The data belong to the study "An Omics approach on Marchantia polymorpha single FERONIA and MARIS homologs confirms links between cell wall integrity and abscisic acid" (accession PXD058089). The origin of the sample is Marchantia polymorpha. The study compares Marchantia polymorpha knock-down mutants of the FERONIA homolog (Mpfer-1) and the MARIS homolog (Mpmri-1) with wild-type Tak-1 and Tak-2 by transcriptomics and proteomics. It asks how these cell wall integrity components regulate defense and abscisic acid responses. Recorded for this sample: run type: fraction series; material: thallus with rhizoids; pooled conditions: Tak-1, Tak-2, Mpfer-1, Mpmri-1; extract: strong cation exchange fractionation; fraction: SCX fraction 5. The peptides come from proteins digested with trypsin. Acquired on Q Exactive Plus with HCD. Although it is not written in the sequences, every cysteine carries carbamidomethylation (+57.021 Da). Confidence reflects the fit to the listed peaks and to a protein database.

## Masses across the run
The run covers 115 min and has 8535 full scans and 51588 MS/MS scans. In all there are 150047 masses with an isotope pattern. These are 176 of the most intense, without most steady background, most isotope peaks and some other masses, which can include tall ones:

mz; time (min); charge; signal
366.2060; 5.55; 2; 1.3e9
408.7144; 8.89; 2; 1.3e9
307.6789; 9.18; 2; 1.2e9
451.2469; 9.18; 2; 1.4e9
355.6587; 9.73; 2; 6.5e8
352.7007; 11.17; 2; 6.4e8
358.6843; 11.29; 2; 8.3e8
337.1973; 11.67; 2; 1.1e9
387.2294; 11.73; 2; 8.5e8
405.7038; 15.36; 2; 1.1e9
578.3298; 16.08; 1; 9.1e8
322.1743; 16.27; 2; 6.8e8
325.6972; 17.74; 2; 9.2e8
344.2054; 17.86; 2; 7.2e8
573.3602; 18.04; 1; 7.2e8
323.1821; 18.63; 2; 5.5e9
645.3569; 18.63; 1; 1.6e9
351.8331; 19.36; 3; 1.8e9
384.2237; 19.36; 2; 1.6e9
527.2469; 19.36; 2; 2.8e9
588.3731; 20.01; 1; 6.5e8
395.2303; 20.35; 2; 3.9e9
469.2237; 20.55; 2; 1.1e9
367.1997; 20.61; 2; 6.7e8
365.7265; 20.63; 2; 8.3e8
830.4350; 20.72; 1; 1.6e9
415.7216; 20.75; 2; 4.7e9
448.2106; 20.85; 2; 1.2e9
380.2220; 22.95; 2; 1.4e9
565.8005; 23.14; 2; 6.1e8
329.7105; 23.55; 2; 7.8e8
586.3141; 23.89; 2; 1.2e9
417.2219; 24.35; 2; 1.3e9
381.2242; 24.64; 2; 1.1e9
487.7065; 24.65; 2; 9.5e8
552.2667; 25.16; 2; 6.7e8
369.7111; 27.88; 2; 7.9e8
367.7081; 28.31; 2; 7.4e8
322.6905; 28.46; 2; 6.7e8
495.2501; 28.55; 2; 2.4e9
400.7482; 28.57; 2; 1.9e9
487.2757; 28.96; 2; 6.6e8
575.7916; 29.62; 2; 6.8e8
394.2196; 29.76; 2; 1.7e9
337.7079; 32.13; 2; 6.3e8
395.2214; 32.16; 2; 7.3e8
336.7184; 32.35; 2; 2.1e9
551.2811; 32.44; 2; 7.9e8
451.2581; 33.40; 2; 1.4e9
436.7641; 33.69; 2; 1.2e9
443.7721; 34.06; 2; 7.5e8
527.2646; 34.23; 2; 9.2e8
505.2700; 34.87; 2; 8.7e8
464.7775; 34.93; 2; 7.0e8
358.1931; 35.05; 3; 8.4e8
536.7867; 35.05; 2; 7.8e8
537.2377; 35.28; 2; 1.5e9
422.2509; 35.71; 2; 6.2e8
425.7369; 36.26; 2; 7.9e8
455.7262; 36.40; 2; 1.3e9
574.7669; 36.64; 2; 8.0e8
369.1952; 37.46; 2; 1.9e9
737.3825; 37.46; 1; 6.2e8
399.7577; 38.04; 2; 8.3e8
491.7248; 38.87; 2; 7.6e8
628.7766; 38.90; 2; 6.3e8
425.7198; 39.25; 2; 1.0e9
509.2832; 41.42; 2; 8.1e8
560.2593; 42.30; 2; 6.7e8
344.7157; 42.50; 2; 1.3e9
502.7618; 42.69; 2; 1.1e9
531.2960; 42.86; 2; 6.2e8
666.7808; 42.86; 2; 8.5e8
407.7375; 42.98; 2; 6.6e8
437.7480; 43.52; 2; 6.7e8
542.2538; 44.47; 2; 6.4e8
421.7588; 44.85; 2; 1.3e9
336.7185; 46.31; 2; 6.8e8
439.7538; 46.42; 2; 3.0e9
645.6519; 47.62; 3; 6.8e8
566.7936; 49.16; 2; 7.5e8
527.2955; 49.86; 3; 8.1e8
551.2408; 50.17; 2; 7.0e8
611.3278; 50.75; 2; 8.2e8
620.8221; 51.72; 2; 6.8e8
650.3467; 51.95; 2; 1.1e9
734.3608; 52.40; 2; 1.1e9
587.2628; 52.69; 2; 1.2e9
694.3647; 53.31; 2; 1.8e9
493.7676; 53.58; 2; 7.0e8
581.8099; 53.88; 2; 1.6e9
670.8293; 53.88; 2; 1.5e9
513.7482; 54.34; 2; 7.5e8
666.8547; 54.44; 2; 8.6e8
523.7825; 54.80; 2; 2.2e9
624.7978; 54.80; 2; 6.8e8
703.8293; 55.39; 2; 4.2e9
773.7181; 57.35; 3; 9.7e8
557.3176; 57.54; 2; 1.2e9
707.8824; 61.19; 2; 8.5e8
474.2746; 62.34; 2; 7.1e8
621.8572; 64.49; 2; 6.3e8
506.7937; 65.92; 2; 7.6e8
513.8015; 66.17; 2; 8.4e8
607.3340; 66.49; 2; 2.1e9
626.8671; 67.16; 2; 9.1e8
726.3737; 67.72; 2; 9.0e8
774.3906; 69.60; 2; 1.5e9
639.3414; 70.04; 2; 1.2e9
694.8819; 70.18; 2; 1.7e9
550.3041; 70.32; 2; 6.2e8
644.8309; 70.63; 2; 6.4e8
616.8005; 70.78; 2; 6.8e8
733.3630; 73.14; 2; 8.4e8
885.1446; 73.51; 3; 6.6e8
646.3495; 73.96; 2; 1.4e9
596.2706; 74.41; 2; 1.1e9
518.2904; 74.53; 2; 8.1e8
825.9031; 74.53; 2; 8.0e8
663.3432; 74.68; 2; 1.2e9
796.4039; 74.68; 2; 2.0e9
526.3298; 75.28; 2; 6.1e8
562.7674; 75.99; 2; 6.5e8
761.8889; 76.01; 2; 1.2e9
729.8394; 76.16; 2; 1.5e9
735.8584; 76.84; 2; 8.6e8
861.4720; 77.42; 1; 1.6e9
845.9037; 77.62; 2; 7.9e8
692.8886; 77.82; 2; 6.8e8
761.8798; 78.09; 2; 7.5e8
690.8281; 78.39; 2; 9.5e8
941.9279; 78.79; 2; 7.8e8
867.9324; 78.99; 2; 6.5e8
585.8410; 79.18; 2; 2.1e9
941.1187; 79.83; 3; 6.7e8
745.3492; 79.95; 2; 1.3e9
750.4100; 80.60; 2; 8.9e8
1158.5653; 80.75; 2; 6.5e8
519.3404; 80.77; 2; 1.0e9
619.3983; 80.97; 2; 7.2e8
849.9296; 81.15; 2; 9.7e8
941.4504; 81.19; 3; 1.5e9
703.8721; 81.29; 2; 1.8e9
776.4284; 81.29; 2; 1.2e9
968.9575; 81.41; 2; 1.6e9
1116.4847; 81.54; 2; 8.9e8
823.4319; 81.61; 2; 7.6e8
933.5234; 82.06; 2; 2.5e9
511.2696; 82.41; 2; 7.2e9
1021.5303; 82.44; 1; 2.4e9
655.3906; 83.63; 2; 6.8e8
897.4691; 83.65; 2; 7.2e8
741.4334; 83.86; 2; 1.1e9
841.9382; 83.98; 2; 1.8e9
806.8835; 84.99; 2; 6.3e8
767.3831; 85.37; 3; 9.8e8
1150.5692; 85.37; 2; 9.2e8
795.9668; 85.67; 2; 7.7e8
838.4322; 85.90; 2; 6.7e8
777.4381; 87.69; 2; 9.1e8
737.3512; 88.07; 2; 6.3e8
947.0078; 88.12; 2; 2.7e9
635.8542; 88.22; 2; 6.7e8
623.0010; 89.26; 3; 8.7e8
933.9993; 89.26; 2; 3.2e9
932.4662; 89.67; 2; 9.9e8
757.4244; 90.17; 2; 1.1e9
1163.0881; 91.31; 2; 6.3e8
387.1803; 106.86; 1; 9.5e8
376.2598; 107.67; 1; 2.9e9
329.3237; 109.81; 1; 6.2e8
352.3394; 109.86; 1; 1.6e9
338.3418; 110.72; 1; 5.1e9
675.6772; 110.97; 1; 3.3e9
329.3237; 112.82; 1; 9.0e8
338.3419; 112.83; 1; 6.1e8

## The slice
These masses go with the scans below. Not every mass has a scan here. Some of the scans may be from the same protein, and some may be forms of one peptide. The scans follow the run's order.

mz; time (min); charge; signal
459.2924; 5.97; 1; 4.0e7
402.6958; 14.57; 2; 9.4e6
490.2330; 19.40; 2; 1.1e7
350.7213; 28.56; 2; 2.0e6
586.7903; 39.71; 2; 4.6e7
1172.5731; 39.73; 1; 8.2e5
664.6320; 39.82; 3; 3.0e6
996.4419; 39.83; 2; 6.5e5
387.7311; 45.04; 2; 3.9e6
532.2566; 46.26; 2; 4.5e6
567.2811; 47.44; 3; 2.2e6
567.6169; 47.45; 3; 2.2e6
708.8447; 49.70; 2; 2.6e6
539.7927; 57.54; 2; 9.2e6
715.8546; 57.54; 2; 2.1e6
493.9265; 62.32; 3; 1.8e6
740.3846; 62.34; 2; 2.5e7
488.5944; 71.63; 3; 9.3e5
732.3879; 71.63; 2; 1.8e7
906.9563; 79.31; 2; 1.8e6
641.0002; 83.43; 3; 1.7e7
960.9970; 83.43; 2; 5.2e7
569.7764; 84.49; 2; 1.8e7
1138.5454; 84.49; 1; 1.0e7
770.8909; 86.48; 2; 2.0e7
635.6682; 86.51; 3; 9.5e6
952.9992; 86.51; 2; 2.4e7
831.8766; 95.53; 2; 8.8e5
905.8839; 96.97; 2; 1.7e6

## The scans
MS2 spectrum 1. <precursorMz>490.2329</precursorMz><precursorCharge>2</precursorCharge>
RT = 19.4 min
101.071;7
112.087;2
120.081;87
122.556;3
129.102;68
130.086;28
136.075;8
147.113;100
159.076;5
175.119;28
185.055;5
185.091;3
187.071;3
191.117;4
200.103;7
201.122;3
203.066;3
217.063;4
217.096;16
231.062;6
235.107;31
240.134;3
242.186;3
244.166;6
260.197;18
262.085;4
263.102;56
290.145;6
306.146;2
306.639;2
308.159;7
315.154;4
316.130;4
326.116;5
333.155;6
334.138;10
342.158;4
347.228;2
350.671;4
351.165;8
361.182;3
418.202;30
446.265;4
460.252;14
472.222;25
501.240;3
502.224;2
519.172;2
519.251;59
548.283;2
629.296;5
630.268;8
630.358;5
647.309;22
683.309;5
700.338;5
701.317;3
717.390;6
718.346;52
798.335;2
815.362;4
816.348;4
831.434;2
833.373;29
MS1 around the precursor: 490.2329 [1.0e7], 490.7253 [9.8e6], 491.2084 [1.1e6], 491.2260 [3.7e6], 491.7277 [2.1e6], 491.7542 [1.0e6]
Candidate: no reliable match

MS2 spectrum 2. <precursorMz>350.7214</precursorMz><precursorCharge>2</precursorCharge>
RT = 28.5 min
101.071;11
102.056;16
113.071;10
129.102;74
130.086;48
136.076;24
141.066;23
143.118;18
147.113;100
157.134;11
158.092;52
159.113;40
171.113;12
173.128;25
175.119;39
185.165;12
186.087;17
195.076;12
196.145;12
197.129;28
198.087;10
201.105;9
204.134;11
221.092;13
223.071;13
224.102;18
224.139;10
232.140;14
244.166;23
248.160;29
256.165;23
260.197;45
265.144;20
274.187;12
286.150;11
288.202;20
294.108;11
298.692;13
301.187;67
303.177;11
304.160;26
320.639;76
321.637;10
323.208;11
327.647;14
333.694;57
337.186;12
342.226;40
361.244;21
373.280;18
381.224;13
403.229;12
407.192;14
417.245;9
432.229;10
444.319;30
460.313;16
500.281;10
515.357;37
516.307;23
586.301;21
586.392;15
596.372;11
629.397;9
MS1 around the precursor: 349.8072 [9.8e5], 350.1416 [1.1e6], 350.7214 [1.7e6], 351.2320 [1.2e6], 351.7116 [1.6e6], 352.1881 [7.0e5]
Candidate: NAAALLK
Estimated probability: 99%
Assigned peaks: y_1 at 147.113, y_2 at 260.197, y_3 at 373.280, y_4 at 444.319, y_5 at 515.357, y_6 at 586.392, b_2 at 186.087, y_1-18 at 129.102, y_1-17 at 130.086, a_2 at 158.092, internal-AAL at 256.165

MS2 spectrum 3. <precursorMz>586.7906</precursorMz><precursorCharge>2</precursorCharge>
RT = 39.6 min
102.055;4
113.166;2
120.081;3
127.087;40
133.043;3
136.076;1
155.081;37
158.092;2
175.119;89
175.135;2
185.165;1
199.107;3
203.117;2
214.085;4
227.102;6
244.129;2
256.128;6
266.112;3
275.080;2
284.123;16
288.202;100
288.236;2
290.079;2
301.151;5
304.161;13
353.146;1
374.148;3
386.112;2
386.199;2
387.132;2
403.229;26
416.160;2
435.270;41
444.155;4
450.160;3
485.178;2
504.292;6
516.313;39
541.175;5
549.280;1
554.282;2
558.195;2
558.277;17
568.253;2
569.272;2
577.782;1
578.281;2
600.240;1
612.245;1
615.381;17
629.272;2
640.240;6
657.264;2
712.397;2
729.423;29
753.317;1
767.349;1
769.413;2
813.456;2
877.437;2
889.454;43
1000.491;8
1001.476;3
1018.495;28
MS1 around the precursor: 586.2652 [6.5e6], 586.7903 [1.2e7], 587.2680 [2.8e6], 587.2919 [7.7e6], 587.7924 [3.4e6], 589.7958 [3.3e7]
Candidate: GPECNVIVER
Estimated probability: 99%
Assigned peaks: y_1 at 175.119, y_2 at 304.161, y_3 at 403.229, y_4 at 516.313, y_5 at 615.381, y_6 at 729.423, y_7 at 889.454, y_8 at 1018.495, y_9^2+ at 558.277, b_2 at 155.081, b_3 at 284.123, b_4 at 444.155, b_5 at 558.195, b_6 at 657.264, y_1-17 at 158.092, y_3-17 at 386.199, y_6-17 at 712.397, y_8-18 at 1000.491, y_8-17 at 1001.476, b_3-18 at 266.112, b_5-17 at 541.175, b_6-17 at 640.240, b_7-17 at 753.317, a_2 at 127.087, a_3 at 256.128, a_4 at 416.160, a_6 at 629.272, p-18^2+ at 577.782, p-17^2+ at 578.281, internal-PE-28 at 199.107, internal-PE at 227.102, internal-CN at 275.080, internal-EC at 290.079, internal-CNV at 374.148, internal-PEC at 387.132, internal-PECNV at 600.240, imm. E at 102.055, imm. C(cam) at 133.043

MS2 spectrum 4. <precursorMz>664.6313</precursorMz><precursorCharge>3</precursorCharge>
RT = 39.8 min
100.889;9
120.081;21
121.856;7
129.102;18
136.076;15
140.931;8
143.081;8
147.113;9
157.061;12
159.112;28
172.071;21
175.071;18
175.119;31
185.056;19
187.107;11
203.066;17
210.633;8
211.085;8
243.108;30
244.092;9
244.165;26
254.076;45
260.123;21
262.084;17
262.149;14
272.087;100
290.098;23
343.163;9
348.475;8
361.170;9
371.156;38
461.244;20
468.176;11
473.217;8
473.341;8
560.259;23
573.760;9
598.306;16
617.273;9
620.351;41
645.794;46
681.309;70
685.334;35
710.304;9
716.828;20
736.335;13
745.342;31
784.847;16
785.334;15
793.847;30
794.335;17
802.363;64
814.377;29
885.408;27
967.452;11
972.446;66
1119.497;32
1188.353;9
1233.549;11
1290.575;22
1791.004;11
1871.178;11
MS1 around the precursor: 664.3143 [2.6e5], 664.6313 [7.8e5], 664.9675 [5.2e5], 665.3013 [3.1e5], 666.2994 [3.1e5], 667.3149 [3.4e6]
Candidate: DSSVNGAAGNFSAESHQASR
Estimated probability: 99%
Assigned peaks: y_1 at 175.119, y_2 at 262.149, y_4 at 461.244, y_5 at 598.306, y_6 at 685.334, y_7 at 814.377, y_8 at 885.408, y_9 at 972.446, y_10 at 1119.497, y_10^2+ at 560.259, y_11 at 1233.549, y_11^2+ at 617.273, y_12 at 1290.575, y_12^2+ at 645.794, y_13^2+ at 681.309, y_14^2+ at 716.828, y_15^2+ at 745.342, y_16^2+ at 802.363, b_2 at 203.066, b_3 at 290.098, y_15-18^2+ at 736.335, y_16-17^2+ at 793.847, b_2-18 at 185.056, b_3-18 at 272.087, b_4-18 at 371.156, a_2 at 175.071, internal-AA at 143.081, internal-SV-28 at 159.112, internal-NG at 172.071, internal-SV at 187.107, internal-NGA at 243.108, imm. F at 120.081

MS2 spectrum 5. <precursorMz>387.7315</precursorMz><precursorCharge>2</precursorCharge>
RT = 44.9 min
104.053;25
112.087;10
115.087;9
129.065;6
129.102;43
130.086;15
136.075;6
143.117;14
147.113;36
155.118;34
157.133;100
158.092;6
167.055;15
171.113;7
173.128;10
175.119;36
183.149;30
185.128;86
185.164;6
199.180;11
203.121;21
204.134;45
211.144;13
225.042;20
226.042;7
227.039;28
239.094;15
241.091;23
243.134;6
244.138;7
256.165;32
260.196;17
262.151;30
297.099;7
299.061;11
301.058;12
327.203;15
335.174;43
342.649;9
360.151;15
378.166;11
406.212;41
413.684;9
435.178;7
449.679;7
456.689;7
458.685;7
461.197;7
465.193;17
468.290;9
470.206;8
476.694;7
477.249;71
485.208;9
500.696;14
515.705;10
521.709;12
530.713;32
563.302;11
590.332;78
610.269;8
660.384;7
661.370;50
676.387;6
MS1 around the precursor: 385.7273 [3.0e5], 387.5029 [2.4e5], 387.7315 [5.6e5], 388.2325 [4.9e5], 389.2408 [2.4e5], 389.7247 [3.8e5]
Candidate: LAIAAMGK
Estimated probability: 99%
Assigned peaks: y_1 at 147.113, y_2 at 204.134, y_3 at 335.174, y_4 at 406.212, y_5 at 477.249, y_6 at 590.332, y_7 at 661.370, b_2 at 185.128, y_1-18 at 129.102, y_1-17 at 130.086, a_2 at 157.133, internal-AIA at 256.165, internal-AIAA at 327.203, imm. M at 104.053

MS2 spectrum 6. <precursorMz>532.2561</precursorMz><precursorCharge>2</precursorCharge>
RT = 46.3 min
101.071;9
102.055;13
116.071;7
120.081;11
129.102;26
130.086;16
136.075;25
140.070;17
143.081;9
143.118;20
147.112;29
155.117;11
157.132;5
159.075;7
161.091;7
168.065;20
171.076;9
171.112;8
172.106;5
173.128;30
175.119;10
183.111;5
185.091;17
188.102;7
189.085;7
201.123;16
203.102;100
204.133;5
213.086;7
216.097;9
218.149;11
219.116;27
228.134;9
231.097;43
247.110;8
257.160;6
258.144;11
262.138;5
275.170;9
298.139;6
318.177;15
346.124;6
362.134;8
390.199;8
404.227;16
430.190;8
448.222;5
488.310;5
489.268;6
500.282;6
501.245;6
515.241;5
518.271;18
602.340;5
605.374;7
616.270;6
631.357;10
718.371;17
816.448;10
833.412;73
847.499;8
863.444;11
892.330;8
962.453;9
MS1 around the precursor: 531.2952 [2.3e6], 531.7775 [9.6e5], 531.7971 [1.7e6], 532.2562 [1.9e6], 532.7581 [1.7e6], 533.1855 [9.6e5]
Candidate: TEDSLNWAK
Estimated probability: 99%
Assigned peaks: y_1 at 147.112, y_2 at 218.149, y_3 at 404.227, y_4 at 518.271, y_5 at 631.357, y_7 at 833.412, y_8 at 962.453, b_2 at 231.097, b_3 at 346.124, y_1-18 at 129.102, y_1-17 at 130.086, y_2-17 at 201.123, y_4-17 at 501.245, b_2-18 at 213.086, a_2 at 203.102, internal-LN at 228.134, internal-DSLN at 430.190, imm. E at 102.055

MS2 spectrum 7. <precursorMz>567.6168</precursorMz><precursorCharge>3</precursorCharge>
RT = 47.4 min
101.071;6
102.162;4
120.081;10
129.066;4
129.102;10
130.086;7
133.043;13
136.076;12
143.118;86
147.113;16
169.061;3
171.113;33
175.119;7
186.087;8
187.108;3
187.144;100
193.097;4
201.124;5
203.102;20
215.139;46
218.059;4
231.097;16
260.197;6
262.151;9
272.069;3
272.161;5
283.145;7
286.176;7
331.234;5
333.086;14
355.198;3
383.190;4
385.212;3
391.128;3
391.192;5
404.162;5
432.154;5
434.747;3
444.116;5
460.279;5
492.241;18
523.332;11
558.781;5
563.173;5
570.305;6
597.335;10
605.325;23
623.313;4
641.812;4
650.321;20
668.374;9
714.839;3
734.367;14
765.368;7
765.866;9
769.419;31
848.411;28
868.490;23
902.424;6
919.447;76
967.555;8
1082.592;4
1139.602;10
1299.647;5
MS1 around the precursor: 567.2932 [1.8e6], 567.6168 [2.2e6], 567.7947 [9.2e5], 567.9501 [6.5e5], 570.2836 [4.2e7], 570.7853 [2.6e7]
Candidate: AVTECGDVVTAHEALK at M+1
Estimated probability: 99%
Assigned peaks: y_1 at 147.113, y_2 at 260.197, y_3 at 331.234, y_4 at 460.279, y_5 at 597.335, y_6 at 668.374, y_7 at 769.419, y_7^2+ at 385.212, y_8 at 868.490, y_8^2+ at 434.747, y_9 at 967.555, y_10 at 1082.592, y_11 at 1139.602, y_11^2+ at 570.305, y_12 at 1299.647, y_12^2+ at 650.321, y_13^2+ at 714.839, y_14^2+ at 765.368, b_2 at 171.113, b_3 at 272.161, y_1-18 at 129.102, y_1-17 at 130.086, y_12-17^2+ at 641.812, b_4-18 at 383.190, a_2 at 143.118, internal-CGD at 333.086, internal-TEC at 391.128, internal-CGDV at 432.154, imm. C(cam) at 133.043, y_14^2+ M+1 at 765.866

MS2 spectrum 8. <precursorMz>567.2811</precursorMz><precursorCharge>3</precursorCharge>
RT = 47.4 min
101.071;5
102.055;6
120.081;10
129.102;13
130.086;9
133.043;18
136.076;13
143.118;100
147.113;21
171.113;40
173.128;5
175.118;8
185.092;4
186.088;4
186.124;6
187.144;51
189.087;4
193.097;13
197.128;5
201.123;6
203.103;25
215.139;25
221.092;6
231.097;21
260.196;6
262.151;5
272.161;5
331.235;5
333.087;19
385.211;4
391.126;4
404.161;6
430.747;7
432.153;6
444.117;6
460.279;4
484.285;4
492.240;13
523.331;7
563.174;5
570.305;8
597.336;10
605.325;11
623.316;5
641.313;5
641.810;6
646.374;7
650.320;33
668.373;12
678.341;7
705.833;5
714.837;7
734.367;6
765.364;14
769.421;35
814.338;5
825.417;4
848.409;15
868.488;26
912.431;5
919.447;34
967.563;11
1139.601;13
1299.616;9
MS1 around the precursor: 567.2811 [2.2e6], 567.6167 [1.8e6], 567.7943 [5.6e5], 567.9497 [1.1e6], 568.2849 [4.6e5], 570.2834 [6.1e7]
Candidate: AVTECGDVVTAHEALK
Estimated probability: 99%
Assigned peaks: y_1 at 147.113, y_2 at 260.196, y_3 at 331.235, y_4 at 460.279, y_5 at 597.336, y_6 at 668.373, y_7 at 769.421, y_7^2+ at 385.211, y_8 at 868.488, y_9 at 967.563, y_9^2+ at 484.285, y_11 at 1139.601, y_11^2+ at 570.305, y_12 at 1299.616, y_12^2+ at 650.320, y_13^2+ at 714.837, y_14^2+ at 765.364, b_2 at 171.113, b_3 at 272.161, y_1-18 at 129.102, y_1-17 at 130.086, y_12-18^2+ at 641.313, y_12-17^2+ at 641.810, y_13-18^2+ at 705.833, b_8-18 at 814.338, a_2 at 143.118, internal-VT-28 at 173.128, internal-VT at 201.123, internal-TE-28 at 203.103, internal-TE at 231.097, internal-CGD at 333.087, internal-TEC at 391.126, internal-CGDV at 432.153, imm. E at 102.055, imm. C(cam) at 133.043

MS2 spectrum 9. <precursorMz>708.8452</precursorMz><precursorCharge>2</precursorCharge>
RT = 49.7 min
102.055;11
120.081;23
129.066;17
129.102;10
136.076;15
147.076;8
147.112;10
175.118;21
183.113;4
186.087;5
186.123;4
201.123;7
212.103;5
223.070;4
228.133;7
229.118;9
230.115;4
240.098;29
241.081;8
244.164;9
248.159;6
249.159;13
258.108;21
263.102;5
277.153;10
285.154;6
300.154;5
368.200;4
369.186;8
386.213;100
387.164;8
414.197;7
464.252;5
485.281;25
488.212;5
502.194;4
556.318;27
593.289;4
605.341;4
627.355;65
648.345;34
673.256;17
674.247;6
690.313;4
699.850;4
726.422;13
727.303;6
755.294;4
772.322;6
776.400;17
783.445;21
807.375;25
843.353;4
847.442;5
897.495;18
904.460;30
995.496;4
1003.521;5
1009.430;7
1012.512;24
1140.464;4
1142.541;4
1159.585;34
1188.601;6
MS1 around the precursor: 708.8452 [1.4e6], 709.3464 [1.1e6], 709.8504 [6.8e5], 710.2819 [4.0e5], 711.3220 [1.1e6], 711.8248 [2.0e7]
Candidate: EQFDNGVAAVPNR
Estimated probability: 99%
Assigned peaks: y_1 at 175.118, y_3 at 386.213, y_4 at 485.281, y_5 at 556.318, y_6 at 627.355, y_7 at 726.422, y_8 at 783.445, y_9 at 897.495, y_10 at 1012.512, y_11 at 1159.585, b_2 at 258.108, y_3-18 at 368.200, y_3-17 at 369.186, y_10-17 at 995.496, b_2-18 at 240.098, b_2-17 at 241.081, b_3-18 at 387.164, b_4-18 at 502.194, b_6-18 at 673.256, b_7-18 at 772.322, b_8-18 at 843.353, a_1 at 102.055, a_2 at 230.115, internal-PN at 212.103, internal-GVA at 228.133, internal-FD at 263.102, imm. F at 120.081
Likely interfering peptide: VEANVGAPQVNYR [z=2] - b_2 at 229.118, b_3 at 300.154, b_4 at 414.197, y_6 at 776.400, y_7 at 847.442, y_8 at 904.460, y_11 at 1188.601

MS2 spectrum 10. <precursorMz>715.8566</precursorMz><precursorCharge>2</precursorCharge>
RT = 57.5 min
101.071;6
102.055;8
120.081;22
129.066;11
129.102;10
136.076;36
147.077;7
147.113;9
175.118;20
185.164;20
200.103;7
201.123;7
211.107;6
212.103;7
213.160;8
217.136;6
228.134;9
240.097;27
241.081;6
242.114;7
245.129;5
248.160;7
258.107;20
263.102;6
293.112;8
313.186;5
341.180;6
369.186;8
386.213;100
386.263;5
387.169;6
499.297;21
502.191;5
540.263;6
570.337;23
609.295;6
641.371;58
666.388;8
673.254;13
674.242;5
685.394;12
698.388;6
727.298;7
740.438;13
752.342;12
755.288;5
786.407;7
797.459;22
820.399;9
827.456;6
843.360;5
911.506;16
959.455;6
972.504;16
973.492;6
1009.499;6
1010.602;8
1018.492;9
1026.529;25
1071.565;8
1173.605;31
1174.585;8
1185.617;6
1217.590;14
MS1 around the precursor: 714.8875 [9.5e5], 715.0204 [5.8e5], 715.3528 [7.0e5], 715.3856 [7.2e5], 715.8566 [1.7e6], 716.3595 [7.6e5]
Candidate: EQFDNGVAAIPNR
Estimated probability: 99%
Assigned peaks: y_1 at 175.118, y_3 at 386.213, y_4 at 499.297, y_5 at 570.337, y_6 at 641.371, y_7 at 740.438, y_8 at 797.459, y_9 at 911.506, y_10 at 1026.529, y_11 at 1173.605, b_2 at 258.107, y_3-17 at 369.186, y_10-17 at 1009.499, b_2-18 at 240.097, b_2-17 at 241.081, b_3-18 at 387.169, b_4-18 at 502.191, b_6-18 at 673.254, b_6-17 at 674.242, b_8-18 at 843.360, a_1 at 102.055, internal-PN at 212.103, internal-GVA at 228.134, internal-FD at 263.102, imm. Q at 101.071, imm. F at 120.081

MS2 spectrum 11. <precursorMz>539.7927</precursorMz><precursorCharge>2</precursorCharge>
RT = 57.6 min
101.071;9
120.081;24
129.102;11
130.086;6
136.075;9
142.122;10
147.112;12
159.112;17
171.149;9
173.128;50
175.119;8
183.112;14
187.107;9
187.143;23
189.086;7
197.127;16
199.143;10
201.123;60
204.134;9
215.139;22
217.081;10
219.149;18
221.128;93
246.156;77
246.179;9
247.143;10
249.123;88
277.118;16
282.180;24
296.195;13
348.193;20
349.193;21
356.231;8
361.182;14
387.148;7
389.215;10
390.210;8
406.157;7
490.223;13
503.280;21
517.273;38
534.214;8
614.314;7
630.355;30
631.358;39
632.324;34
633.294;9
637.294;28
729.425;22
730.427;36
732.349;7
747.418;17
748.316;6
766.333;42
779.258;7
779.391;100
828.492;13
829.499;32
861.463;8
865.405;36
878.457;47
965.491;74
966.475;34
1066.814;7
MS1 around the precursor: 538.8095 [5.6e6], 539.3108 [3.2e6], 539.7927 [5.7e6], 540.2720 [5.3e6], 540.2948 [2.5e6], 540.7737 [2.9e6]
Candidate: ISVFEEQVK
Estimated probability: 99%
Assigned peaks: y_1 at 147.112, y_2 at 246.179, y_4 at 503.280, y_5 at 632.324, y_6 at 779.391, y_7 at 878.457, y_8 at 965.491, b_2 at 201.123, y_1-18 at 129.102, y_1-17 at 130.086, y_3-18 at 356.231, y_5-18 at 614.314, b_2-18 at 183.112, b_3-18 at 282.180, a_2 at 173.128, internal-EEQ at 387.148, internal-FEE at 406.157, internal-FEEQ at 534.214, imm. Q at 101.071, imm. F at 120.081
Likely interfering peptide: TFVVIGAGGAGK [z=2] - y_2 at 204.134, b_2 at 249.123, b_3 at 348.193, y_5 at 389.215, y_7 at 517.273, y_8 at 630.355, y_9 at 729.425, y_10 at 828.492

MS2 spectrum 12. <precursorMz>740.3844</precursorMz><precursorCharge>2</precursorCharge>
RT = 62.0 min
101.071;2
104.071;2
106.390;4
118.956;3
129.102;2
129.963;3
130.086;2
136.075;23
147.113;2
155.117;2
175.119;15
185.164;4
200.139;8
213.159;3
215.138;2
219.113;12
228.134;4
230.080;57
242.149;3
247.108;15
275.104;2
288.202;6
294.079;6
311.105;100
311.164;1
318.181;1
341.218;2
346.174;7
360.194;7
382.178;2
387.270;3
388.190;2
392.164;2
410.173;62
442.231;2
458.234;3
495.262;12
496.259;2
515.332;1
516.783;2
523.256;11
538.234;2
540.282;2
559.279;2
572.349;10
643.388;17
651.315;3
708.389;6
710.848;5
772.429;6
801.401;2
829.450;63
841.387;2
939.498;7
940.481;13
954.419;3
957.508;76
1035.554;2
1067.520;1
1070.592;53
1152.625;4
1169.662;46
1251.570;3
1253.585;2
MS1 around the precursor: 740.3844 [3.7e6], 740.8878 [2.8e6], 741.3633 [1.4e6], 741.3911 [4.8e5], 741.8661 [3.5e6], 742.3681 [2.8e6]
Candidate: YM[Oxidation]VIQGEAGQVIR
Estimated probability: 99%
Assigned peaks: y_1 at 175.119, y_2 at 288.202, y_3 at 387.270, y_4 at 515.332, y_5 at 572.349, y_6 at 643.388, y_7 at 772.429, y_8 at 829.450, y_9 at 957.508, y_10 at 1070.592, y_11 at 1169.662, b_2 at 311.105, b_3 at 410.173, b_4 at 523.256, b_5 at 651.315, y_9-18 at 939.498, y_9-17 at 940.481, y_11-17 at 1152.625, b_2-64 at 247.108, b_3-64 at 346.174, b_3-18 at 392.164, a_3 at 382.178, a_4 at 495.262, p-64^2+ at 708.389, internal-VI-28 at 185.164, internal-QV-28 at 200.139, internal-VI at 213.159, internal-QV at 228.134, internal-IQ at 242.149, internal-VIQ at 341.218, internal-M[Oxidation]VI at 360.194, imm. Q at 101.071, imm. Y at 136.075

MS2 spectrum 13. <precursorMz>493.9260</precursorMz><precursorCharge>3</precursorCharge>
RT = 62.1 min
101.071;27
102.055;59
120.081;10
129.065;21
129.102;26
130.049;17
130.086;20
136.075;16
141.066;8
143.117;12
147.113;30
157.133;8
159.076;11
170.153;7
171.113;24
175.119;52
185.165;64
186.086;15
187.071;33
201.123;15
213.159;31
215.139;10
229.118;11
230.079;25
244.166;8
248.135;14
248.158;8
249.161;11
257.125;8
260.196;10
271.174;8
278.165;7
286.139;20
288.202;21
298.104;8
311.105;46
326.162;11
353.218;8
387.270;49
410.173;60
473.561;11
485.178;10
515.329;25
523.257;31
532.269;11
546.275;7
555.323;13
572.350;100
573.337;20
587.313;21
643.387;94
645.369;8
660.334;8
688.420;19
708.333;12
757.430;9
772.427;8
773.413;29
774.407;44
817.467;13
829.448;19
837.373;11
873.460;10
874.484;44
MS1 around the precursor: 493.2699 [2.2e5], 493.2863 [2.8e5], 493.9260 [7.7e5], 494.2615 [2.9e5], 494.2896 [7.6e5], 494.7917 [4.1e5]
Same neutral mass as scan 12, at another charge and at about the same time. The peaks in common include that scan's y_1, y_2, y_3, y_4, y_5, y_6, y_7 and y_8.
Candidate: YM[Oxidation]VIQGEAGQVIR
Estimated probability: 99%
Assigned peaks: y_1 at 175.119, y_2 at 288.202, y_3 at 387.270, y_4 at 515.329, y_5 at 572.350, y_6 at 643.387, y_7 at 772.427, y_8 at 829.448, b_2 at 311.105, b_3 at 410.173, b_4 at 523.257, b_6 at 708.333, b_7 at 837.373, y_2-17 at 271.174, y_5-17 at 555.323, y_5-17^2+ at 278.165, b_5-64 at 587.313, internal-AG at 129.065, internal-GE-28 at 159.076, internal-VI-28 at 185.165, internal-QG at 186.086, internal-GE at 187.071, internal-VI at 213.159, internal-AGQ at 257.125, imm. Q at 101.071, imm. E at 102.055, imm. Y at 136.075

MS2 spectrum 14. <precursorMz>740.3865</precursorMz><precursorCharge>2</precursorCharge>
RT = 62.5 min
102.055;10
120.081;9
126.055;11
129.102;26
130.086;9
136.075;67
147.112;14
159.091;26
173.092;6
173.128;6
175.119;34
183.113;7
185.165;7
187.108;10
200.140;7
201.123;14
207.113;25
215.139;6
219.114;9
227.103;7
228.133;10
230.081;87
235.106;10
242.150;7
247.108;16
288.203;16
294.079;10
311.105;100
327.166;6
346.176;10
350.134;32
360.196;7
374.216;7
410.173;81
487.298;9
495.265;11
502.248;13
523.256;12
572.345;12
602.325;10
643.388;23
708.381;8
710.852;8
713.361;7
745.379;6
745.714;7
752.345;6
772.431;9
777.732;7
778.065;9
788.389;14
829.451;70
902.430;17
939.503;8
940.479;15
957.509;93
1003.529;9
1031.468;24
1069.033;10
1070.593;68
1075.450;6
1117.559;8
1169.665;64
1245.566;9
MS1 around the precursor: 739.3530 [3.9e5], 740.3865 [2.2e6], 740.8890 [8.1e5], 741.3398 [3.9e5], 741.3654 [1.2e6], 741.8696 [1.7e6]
Same neutral mass as scan 13, at another charge and at about the same time. Shared peaks include scan 13's b_3, b_4, y_1, y_2, y_5, y_6, y_7 and y_8.
Candidate: YM[Oxidation]VIQGEAGQVIR
Estimated probability: 99%
Assigned peaks: y_1 at 175.119, y_2 at 288.203, y_5 at 572.345, y_6 at 643.388, y_7 at 772.431, y_8 at 829.451, y_9 at 957.509, y_10 at 1070.593, y_11 at 1169.665, b_2 at 311.105, b_3 at 410.173, b_4 at 523.256, y_9-18 at 939.503, y_9-17 at 940.479, b_2-64 at 247.108, b_3-64 at 346.176, a_4 at 495.265, p-64^2+ at 708.381, internal-QV-28 at 200.140, internal-QV at 228.133, internal-IQ at 242.150, internal-M[Oxidation]VI at 360.196, imm. E at 102.055, imm. Y at 136.075

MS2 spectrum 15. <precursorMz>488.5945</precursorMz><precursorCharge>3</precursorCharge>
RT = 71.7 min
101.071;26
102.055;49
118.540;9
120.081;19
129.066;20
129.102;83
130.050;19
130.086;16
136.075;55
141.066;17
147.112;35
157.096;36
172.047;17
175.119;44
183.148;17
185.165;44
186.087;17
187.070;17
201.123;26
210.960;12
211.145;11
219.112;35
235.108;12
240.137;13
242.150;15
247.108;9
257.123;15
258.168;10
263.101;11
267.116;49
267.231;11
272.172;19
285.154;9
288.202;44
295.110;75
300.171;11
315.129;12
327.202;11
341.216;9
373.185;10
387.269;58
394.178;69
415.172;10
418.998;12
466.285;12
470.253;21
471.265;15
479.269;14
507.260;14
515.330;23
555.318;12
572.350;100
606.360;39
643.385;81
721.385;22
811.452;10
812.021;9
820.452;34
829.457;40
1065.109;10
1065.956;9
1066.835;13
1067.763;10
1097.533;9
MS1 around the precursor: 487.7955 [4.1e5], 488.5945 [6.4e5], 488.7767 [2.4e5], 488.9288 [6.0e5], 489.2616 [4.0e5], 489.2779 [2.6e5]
Against scan 12, this peptide measures about 15.99 Da lighter. The peaks in common include scan 12's y_1, y_2, y_3, y_4, y_5, y_6 and y_8. Shifted by that mass: that scan's b_2 to 295.110, b_3 to 394.178, b_4 to 507.260.
Candidate: YMVIQGEAGQVIR
Estimated probability: 99%
Assigned peaks: y_1 at 175.119, y_2 at 288.202, y_3 at 387.269, y_4 at 515.330, y_4^2+ at 258.168, y_5 at 572.350, y_6 at 643.385, y_8 at 829.457, b_2 at 295.110, b_3 at 394.178, b_4 at 507.260, y_5-17 at 555.318, y_8-18 at 811.452, y_9-18^2+ at 470.253, a_2 at 267.116, a_4 at 479.269, internal-AG at 129.066, internal-QG at 186.087, internal-GE at 187.070, internal-IQ at 242.150, internal-AGQ at 257.123, internal-GQV at 285.154, internal-QGE at 315.129, internal-VIQ at 341.216, imm. Q at 101.071, imm. E at 102.055, imm. Y at 136.075

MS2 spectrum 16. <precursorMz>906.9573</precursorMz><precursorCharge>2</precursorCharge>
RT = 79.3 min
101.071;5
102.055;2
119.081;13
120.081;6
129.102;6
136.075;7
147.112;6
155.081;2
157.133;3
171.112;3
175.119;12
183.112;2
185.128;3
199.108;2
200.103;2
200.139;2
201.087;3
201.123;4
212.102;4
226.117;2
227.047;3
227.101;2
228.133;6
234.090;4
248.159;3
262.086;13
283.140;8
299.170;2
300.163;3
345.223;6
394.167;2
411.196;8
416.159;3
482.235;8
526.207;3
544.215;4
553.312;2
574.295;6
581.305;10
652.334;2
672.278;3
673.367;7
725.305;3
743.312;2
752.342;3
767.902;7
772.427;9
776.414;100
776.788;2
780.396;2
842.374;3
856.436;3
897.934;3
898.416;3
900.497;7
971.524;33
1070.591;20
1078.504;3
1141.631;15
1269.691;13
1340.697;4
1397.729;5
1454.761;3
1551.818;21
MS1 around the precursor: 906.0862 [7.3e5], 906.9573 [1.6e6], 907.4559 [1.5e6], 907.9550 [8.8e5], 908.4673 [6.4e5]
Candidate: TCPGGAQAVAQVVNDAVR
Estimated probability: 99%
Assigned peaks: y_1 at 175.119, y_3 at 345.223, y_5 at 574.295, y_6 at 673.367, y_7 at 772.427, y_8 at 900.497, y_9 at 971.524, y_10 at 1070.591, y_11 at 1141.631, y_12 at 1269.691, y_14 at 1397.729, y_15 at 1454.761, y_16 at 1551.818, y_16^2+ at 776.414, y_17^2+ at 856.436, b_2 at 262.086, b_4 at 416.159, b_6 at 544.215, b_7 at 672.278, b_8 at 743.312, b_9 at 842.374, y_16-17^2+ at 767.902, b_6-18 at 526.207, b_8-18 at 725.305, a_2 at 234.090, p-18^2+ at 897.934, internal-PG at 155.081, internal-AV at 171.112, internal-AQ at 200.103, internal-QV-28 at 200.139, internal-PGG at 212.102, internal-QV at 228.133, internal-PGGA at 283.140, internal-QAV at 299.170, internal-PGGAQ at 411.196, internal-PGGAQA at 482.235, imm. Q at 101.071

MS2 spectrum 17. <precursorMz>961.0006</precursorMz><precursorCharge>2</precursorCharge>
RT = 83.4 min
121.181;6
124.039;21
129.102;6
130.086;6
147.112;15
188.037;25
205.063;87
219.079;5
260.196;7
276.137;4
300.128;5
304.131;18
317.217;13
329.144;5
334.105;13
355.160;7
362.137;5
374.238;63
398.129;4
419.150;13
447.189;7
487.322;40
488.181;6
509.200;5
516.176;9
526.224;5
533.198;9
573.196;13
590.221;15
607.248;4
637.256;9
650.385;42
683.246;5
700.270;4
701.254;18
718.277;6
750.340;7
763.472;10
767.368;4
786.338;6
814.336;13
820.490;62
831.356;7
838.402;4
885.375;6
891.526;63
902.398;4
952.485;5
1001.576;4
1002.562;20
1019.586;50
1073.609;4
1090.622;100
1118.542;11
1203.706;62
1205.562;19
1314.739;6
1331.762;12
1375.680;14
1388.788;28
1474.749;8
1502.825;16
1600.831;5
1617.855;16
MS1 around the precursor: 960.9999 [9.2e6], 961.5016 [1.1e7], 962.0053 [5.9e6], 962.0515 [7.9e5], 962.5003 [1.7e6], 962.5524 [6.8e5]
Candidate: GM[Oxidation]VDNGQLAQAGLYLGGLK
Estimated probability: 99%
Assigned peaks: y_1 at 147.112, y_2 at 260.196, y_3 at 317.217, y_4 at 374.238, y_5 at 487.322, y_6 at 650.385, y_7 at 763.472, y_8 at 820.490, y_9 at 891.526, y_10 at 1019.586, y_11 at 1090.622, y_12 at 1203.706, y_13 at 1331.762, y_14 at 1388.788, y_15 at 1502.825, y_16 at 1617.855, b_2 at 205.063, b_3 at 304.131, b_5 at 533.198, b_6 at 590.221, b_7 at 718.277, b_8 at 831.356, b_9 at 902.398, y_1-18 at 129.102, y_1-17 at 130.086, y_10-17 at 1002.562, y_13-17 at 1314.739, y_16-17 at 1600.831, b_4-64 at 355.160, b_5-17 at 516.176, b_6-64 at 526.224, b_6-17 at 573.196, b_7-18 at 700.270, b_7-17 at 701.254, b_8-64 at 767.368, b_8-17 at 814.336, b_9-64 at 838.402, b_9-17 at 885.375, a_3 at 276.137, p-17^2+ at 952.485, internal-NGQ at 300.128, internal-VDN at 329.144, internal-M[Oxidation]VD at 362.137
Likely interfering peptide: AM[Oxidation]DIVGISPEEQEAIFR [z=2] - b_2 at 219.079, b_3 at 334.105, b_4 at 447.189, y_9 at 1118.542, y_12 at 1375.680, y_13 at 1474.749

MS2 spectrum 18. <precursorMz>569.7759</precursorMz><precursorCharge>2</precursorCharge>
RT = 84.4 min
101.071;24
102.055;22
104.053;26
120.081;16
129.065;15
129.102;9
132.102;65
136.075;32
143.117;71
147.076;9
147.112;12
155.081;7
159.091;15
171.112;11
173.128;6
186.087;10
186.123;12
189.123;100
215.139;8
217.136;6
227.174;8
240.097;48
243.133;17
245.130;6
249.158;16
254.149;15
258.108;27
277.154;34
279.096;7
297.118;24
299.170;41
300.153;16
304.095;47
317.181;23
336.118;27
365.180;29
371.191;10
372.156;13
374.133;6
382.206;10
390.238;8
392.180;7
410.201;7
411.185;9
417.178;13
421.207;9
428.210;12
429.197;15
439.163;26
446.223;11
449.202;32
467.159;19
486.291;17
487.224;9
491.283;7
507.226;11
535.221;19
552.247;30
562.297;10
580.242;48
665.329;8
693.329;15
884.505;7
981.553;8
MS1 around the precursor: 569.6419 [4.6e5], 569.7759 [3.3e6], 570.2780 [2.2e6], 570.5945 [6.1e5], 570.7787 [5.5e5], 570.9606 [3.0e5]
Candidate: MGDYLIEQGI
Estimated probability: 99%
Assigned peaks: y_1 at 132.102, y_2 at 189.123, y_3 at 317.181, y_4 at 446.223, b_3 at 304.095, b_4 at 467.159, b_5 at 580.242, b_6 at 693.329, y_2-18 at 171.112, y_3-18 at 299.170, y_3-17 at 300.153, y_4-18 at 428.210, y_4-17 at 429.197, a_4 at 439.163, a_5 at 552.247, a_6 at 665.329, internal-GDY at 336.118, internal-IEQ at 371.191, internal-YLI at 390.238, internal-DYL at 392.180, internal-GDYL at 449.202, imm. Q at 101.071, imm. E at 102.055, imm. M at 104.053, imm. Y at 136.075

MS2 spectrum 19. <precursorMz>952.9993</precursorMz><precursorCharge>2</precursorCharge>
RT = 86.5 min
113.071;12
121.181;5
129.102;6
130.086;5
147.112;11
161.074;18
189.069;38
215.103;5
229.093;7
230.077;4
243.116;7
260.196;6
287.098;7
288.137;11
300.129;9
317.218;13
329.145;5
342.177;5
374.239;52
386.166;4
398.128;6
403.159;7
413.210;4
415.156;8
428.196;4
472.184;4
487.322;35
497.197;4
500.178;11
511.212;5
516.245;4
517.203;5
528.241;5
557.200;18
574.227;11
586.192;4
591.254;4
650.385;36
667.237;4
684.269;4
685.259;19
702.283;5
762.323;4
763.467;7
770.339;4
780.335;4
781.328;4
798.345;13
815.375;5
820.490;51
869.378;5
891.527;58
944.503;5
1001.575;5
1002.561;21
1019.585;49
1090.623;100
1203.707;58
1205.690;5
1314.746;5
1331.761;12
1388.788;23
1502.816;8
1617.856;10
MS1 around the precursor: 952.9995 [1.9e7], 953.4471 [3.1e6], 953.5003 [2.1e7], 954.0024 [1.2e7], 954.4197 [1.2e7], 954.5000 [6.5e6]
Compared with scan 17, this peptide measures about 16.00 Da lighter. The peaks in common include that scan's y_9, y_10, y_11, y_12, y_13, y_14, y_15 and y_16. Moved by the same mass: scan 17's b_3 to 288.137, b_5 to 517.203, b_6 to 574.227, b_7 to 702.283.
Candidate: GMVDNGQLAQAGLYLGGLK
Estimated probability: 99%
Assigned peaks: y_1 at 147.112, y_2 at 260.196, y_3 at 317.218, y_4 at 374.239, y_5 at 487.322, y_6 at 650.385, y_7 at 763.467, y_8 at 820.490, y_9 at 891.527, y_10 at 1019.585, y_11 at 1090.623, y_12 at 1203.707, y_13 at 1331.761, y_14 at 1388.788, y_15 at 1502.816, y_16 at 1617.856, b_2 at 189.069, b_3 at 288.137, b_4 at 403.159, b_5 at 517.203, b_6 at 574.227, b_7 at 702.283, b_8 at 815.375, y_1-18 at 129.102, y_1-17 at 130.086, y_10-17 at 1002.561, y_13-17 at 1314.746, b_5-17 at 500.178, b_6-17 at 557.200, b_7-18 at 684.269, b_7-17 at 685.259, b_8-17 at 798.345, b_9-17 at 869.378, a_2 at 161.074, internal-VD at 215.103, internal-DN at 230.077, internal-DNG at 287.098, internal-NGQ at 300.129, internal-VDN at 329.145, internal-VDNG at 386.166, internal-NGQL at 413.210, internal-DNGQ at 415.156

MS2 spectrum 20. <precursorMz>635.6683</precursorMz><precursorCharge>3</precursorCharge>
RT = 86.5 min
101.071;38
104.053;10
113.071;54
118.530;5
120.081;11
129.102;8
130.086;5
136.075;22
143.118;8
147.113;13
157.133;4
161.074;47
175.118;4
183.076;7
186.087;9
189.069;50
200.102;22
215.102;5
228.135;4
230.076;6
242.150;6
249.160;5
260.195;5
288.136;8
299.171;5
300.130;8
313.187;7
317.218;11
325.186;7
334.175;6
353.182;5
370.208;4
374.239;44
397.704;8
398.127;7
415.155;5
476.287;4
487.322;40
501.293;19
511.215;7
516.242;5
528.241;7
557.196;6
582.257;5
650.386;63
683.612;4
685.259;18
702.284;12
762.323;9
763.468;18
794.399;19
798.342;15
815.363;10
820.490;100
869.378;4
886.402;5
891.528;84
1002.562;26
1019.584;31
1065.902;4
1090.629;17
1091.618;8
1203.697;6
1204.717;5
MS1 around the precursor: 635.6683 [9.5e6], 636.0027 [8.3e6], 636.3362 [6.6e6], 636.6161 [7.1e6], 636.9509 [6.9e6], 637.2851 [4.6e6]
Same neutral mass as scan 19, at another charge and at about the same time. The peaks in common include that scan's y_5, y_6, y_7, y_8, y_9, y_10, y_11 and y_12.
Candidate: GMVDNGQLAQAGLYLGGLK
Estimated probability: 99%
Assigned peaks: y_1 at 147.113, y_2 at 260.195, y_3 at 317.218, y_4 at 374.239, y_5 at 487.322, y_6 at 650.386, y_7 at 763.468, y_8 at 820.490, y_9 at 891.528, y_10 at 1019.584, y_11 at 1090.629, y_12 at 1203.697, b_2 at 189.069, b_3 at 288.136, b_7 at 702.284, b_8 at 815.363, b_9 at 886.402, y_1-18 at 129.102, y_1-17 at 130.086, y_10-17 at 1002.562, b_6-17 at 557.196, b_7-17 at 685.259, b_8-17 at 798.342, b_9-17 at 869.378, a_2 at 161.074, internal-GQ at 186.087, internal-AQ at 200.102, internal-VD at 215.102, internal-LGG at 228.135, internal-DN at 230.076, internal-QL at 242.150, internal-GQL at 299.171, internal-NGQ at 300.130, internal-QLA at 313.187, internal-GLY at 334.175, internal-GQLA at 370.208, internal-DNGQ at 415.155, imm. Q at 101.071, imm. M at 104.053, imm. Y at 136.075

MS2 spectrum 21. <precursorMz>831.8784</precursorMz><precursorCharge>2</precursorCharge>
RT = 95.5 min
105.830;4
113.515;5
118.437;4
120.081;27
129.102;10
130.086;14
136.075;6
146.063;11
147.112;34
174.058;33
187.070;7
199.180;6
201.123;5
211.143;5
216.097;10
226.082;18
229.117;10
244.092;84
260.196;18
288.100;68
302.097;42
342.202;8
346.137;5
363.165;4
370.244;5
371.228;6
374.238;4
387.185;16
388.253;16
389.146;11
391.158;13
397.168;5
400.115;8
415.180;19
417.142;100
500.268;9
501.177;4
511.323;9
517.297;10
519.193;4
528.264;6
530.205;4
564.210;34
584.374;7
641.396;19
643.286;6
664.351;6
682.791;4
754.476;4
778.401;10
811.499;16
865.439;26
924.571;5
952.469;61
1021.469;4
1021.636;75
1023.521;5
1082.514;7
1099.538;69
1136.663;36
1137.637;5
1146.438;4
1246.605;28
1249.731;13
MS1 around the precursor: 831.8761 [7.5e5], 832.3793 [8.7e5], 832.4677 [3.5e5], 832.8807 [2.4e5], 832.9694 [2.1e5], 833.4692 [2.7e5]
Candidate: [Acetyl]-MNEFFSSNFEQIK
Estimated probability: 99%
Assigned peaks: y_1 at 147.112, y_2 at 260.196, y_3 at 388.253, y_4 at 517.297, y_6 at 778.401, y_7 at 865.439, y_8 at 952.469, y_9 at 1099.538, y_10 at 1246.605, b_1 at 174.058, b_2 at 288.100, b_3 at 417.142, b_4 at 564.210, y_1-18 at 129.102, y_1-17 at 130.086, y_3-18 at 370.244, y_3-17 at 371.228, y_4-17 at 500.268, y_9-17 at 1082.514, b_3-17 at 400.115, a_1 at 146.063, a_3 at 389.146, internal-NE-28 at 216.097, internal-NE-18 at 226.082, internal-NE at 244.092, internal-NEF at 391.158, imm. F at 120.081
Likely interfering peptide: GEDLLDPLGLGPINLK [z=2] - b_2 at 187.070, b_3 at 302.097, y_3 at 374.238, b_4 at 415.180, b_5 at 528.264, y_5 at 584.374, y_6 at 641.396, b_6 at 643.286, y_7 at 754.476, y_8 at 811.499, y_10 at 1021.636, y_11 at 1136.663

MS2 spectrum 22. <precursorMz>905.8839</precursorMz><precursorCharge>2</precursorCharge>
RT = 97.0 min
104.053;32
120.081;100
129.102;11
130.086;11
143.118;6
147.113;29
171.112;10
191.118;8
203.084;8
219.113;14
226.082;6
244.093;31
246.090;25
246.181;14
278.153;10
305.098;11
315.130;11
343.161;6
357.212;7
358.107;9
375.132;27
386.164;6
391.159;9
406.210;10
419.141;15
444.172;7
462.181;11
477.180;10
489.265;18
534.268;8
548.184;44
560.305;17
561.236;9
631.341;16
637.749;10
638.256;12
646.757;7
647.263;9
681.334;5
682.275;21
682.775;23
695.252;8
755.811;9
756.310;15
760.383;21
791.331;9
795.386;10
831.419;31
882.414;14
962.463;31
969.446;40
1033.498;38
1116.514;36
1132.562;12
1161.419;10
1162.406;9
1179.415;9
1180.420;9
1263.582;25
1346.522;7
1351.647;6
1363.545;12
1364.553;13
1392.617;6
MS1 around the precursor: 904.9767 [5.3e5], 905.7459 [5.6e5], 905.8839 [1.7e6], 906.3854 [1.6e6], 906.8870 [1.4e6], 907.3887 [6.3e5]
Candidate: [Acetyl]-MMNEFFSSNFQQMK
Estimated probability: 99%
Assigned peaks: y_1 at 147.113, y_2 at 278.153, y_3 at 406.210, y_4 at 534.268, y_5 at 681.334, y_6 at 795.386, y_7 at 882.414, y_8 at 969.446, y_9 at 1116.514, y_10 at 1263.582, y_11 at 1392.617, b_2 at 305.098, b_3 at 419.141, b_4 at 548.184, b_5 at 695.252, y_1-18 at 129.102, y_1-17 at 130.086, internal-MNE at 375.132, internal-NEF at 391.159, imm. M at 104.053, imm. F at 120.081
Likely interfering peptide: ASSSEVDDDADSLAFAVAMAEAANEVK [z=3] - y_2 at 246.181, b_5 at 462.181, y_4 at 489.265, y_5 at 560.305, y_6 at 631.341, y_7 at 760.383, y_8 at 831.419, y_9 at 962.463, y_10 at 1033.498, y_11 at 1132.562, b_14 at 1363.545

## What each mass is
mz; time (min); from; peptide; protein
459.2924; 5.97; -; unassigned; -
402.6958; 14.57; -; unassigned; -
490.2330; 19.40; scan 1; unassigned; -
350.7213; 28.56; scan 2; NAAALLK; Peroxidase (A0AAF6BI30)
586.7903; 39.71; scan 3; GPECNVIVER; Profilin (A0A2R6XIL1)
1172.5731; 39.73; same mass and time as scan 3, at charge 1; GPECNVIVER; Profilin (A0A2R6XIL1)
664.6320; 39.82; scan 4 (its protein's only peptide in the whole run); DSSVNGAAGNFSAESHQASR; AMP-activated protein kinase glycogen-binding domain-containing protein (A0AAF6BUW8) (rests on one peptide)
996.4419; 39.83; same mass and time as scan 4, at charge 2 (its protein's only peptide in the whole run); DSSVNGAAGNFSAESHQASR; AMP-activated protein kinase glycogen-binding domain-containing protein (A0AAF6BUW8) (rests on one peptide)
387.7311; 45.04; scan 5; LAIAAMGK; Phenylalanine ammonia-lyase (A0AAF6B9R2)
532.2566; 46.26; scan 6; TEDSLNWAK; Phenylalanine ammonia-lyase (A0AAF6B9R2)
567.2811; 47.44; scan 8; AVTECGDVVTAHEALK; Phenylalanine ammonia-lyase (A0AAF6B9R2)
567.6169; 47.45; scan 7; AVTECGDVVTAHEALK at M+1; Phenylalanine ammonia-lyase (A0AAF6B9R2)
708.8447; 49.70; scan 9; EQFDNGVAAVPNR; a variant or close relative of Phenylalanine ammonia-lyase (A0AAF6B9R2)
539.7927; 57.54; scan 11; ISVFEEQVK; Phenylalanine ammonia-lyase (A0AAF6B9R2)
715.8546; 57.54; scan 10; EQFDNGVAAIPNR; Phenylalanine ammonia-lyase (A0AAF6B9R2)
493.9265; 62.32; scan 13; YM[Oxidation]VIQGEAGQVIR; Profilin (A0A2R6XIL1)
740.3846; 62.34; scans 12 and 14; YM[Oxidation]VIQGEAGQVIR; Profilin (A0A2R6XIL1)
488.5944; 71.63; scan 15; YMVIQGEAGQVIR; Profilin (A0A2R6XIL1)
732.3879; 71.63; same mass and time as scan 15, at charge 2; YMVIQGEAGQVIR; Profilin (A0A2R6XIL1)
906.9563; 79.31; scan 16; TCPGGAQAVAQVVNDAVR; Peroxidase (A0AAF6BI30)
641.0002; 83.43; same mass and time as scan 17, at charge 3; GM[Oxidation]VDNGQLAQAGLYLGGLK; Profilin (A0A2R6XIL1)
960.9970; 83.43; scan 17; GM[Oxidation]VDNGQLAQAGLYLGGLK; Profilin (A0A2R6XIL1)
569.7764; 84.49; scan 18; MGDYLIEQGI; Profilin (A0A2R6XIL1)
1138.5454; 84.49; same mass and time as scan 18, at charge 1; MGDYLIEQGI; Profilin (A0A2R6XIL1)
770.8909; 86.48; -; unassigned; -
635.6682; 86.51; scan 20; GMVDNGQLAQAGLYLGGLK; Profilin (A0A2R6XIL1)
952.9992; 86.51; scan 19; GMVDNGQLAQAGLYLGGLK; Profilin (A0A2R6XIL1)
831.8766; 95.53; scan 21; [Acetyl]-MNEFFSSNFEQIK; a variant or close relative of Phenylalanine ammonia-lyase (A0AAF6B9R2)
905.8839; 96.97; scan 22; [Acetyl]-MMNEFFSSNFQQMK; Phenylalanine ammonia-lyase (A0AAF6B9R2)

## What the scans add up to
- Scans 2 and 16: 2 peptides of Peroxidase (Mp_5g13790, A0AAF6BI30). These scans cover residues 35-52 and 57-63 of its 330 residues.
- Scans 3, 12, 13, 14, 15, 17, 18, 19 and 20: 4 peptides of Profilin (MARPO_0013s0121, A0A2R6XIL1). These scans cover residues 54-85 and 113-132 of its 132 residues.
- Scans 5, 6, 7, 8, 9, 10, 11, 21 and 22: 8 peptides of Phenylalanine ammonia-lyase (Mp_4g14110, A0AAF6B9R2) or of its close relatives.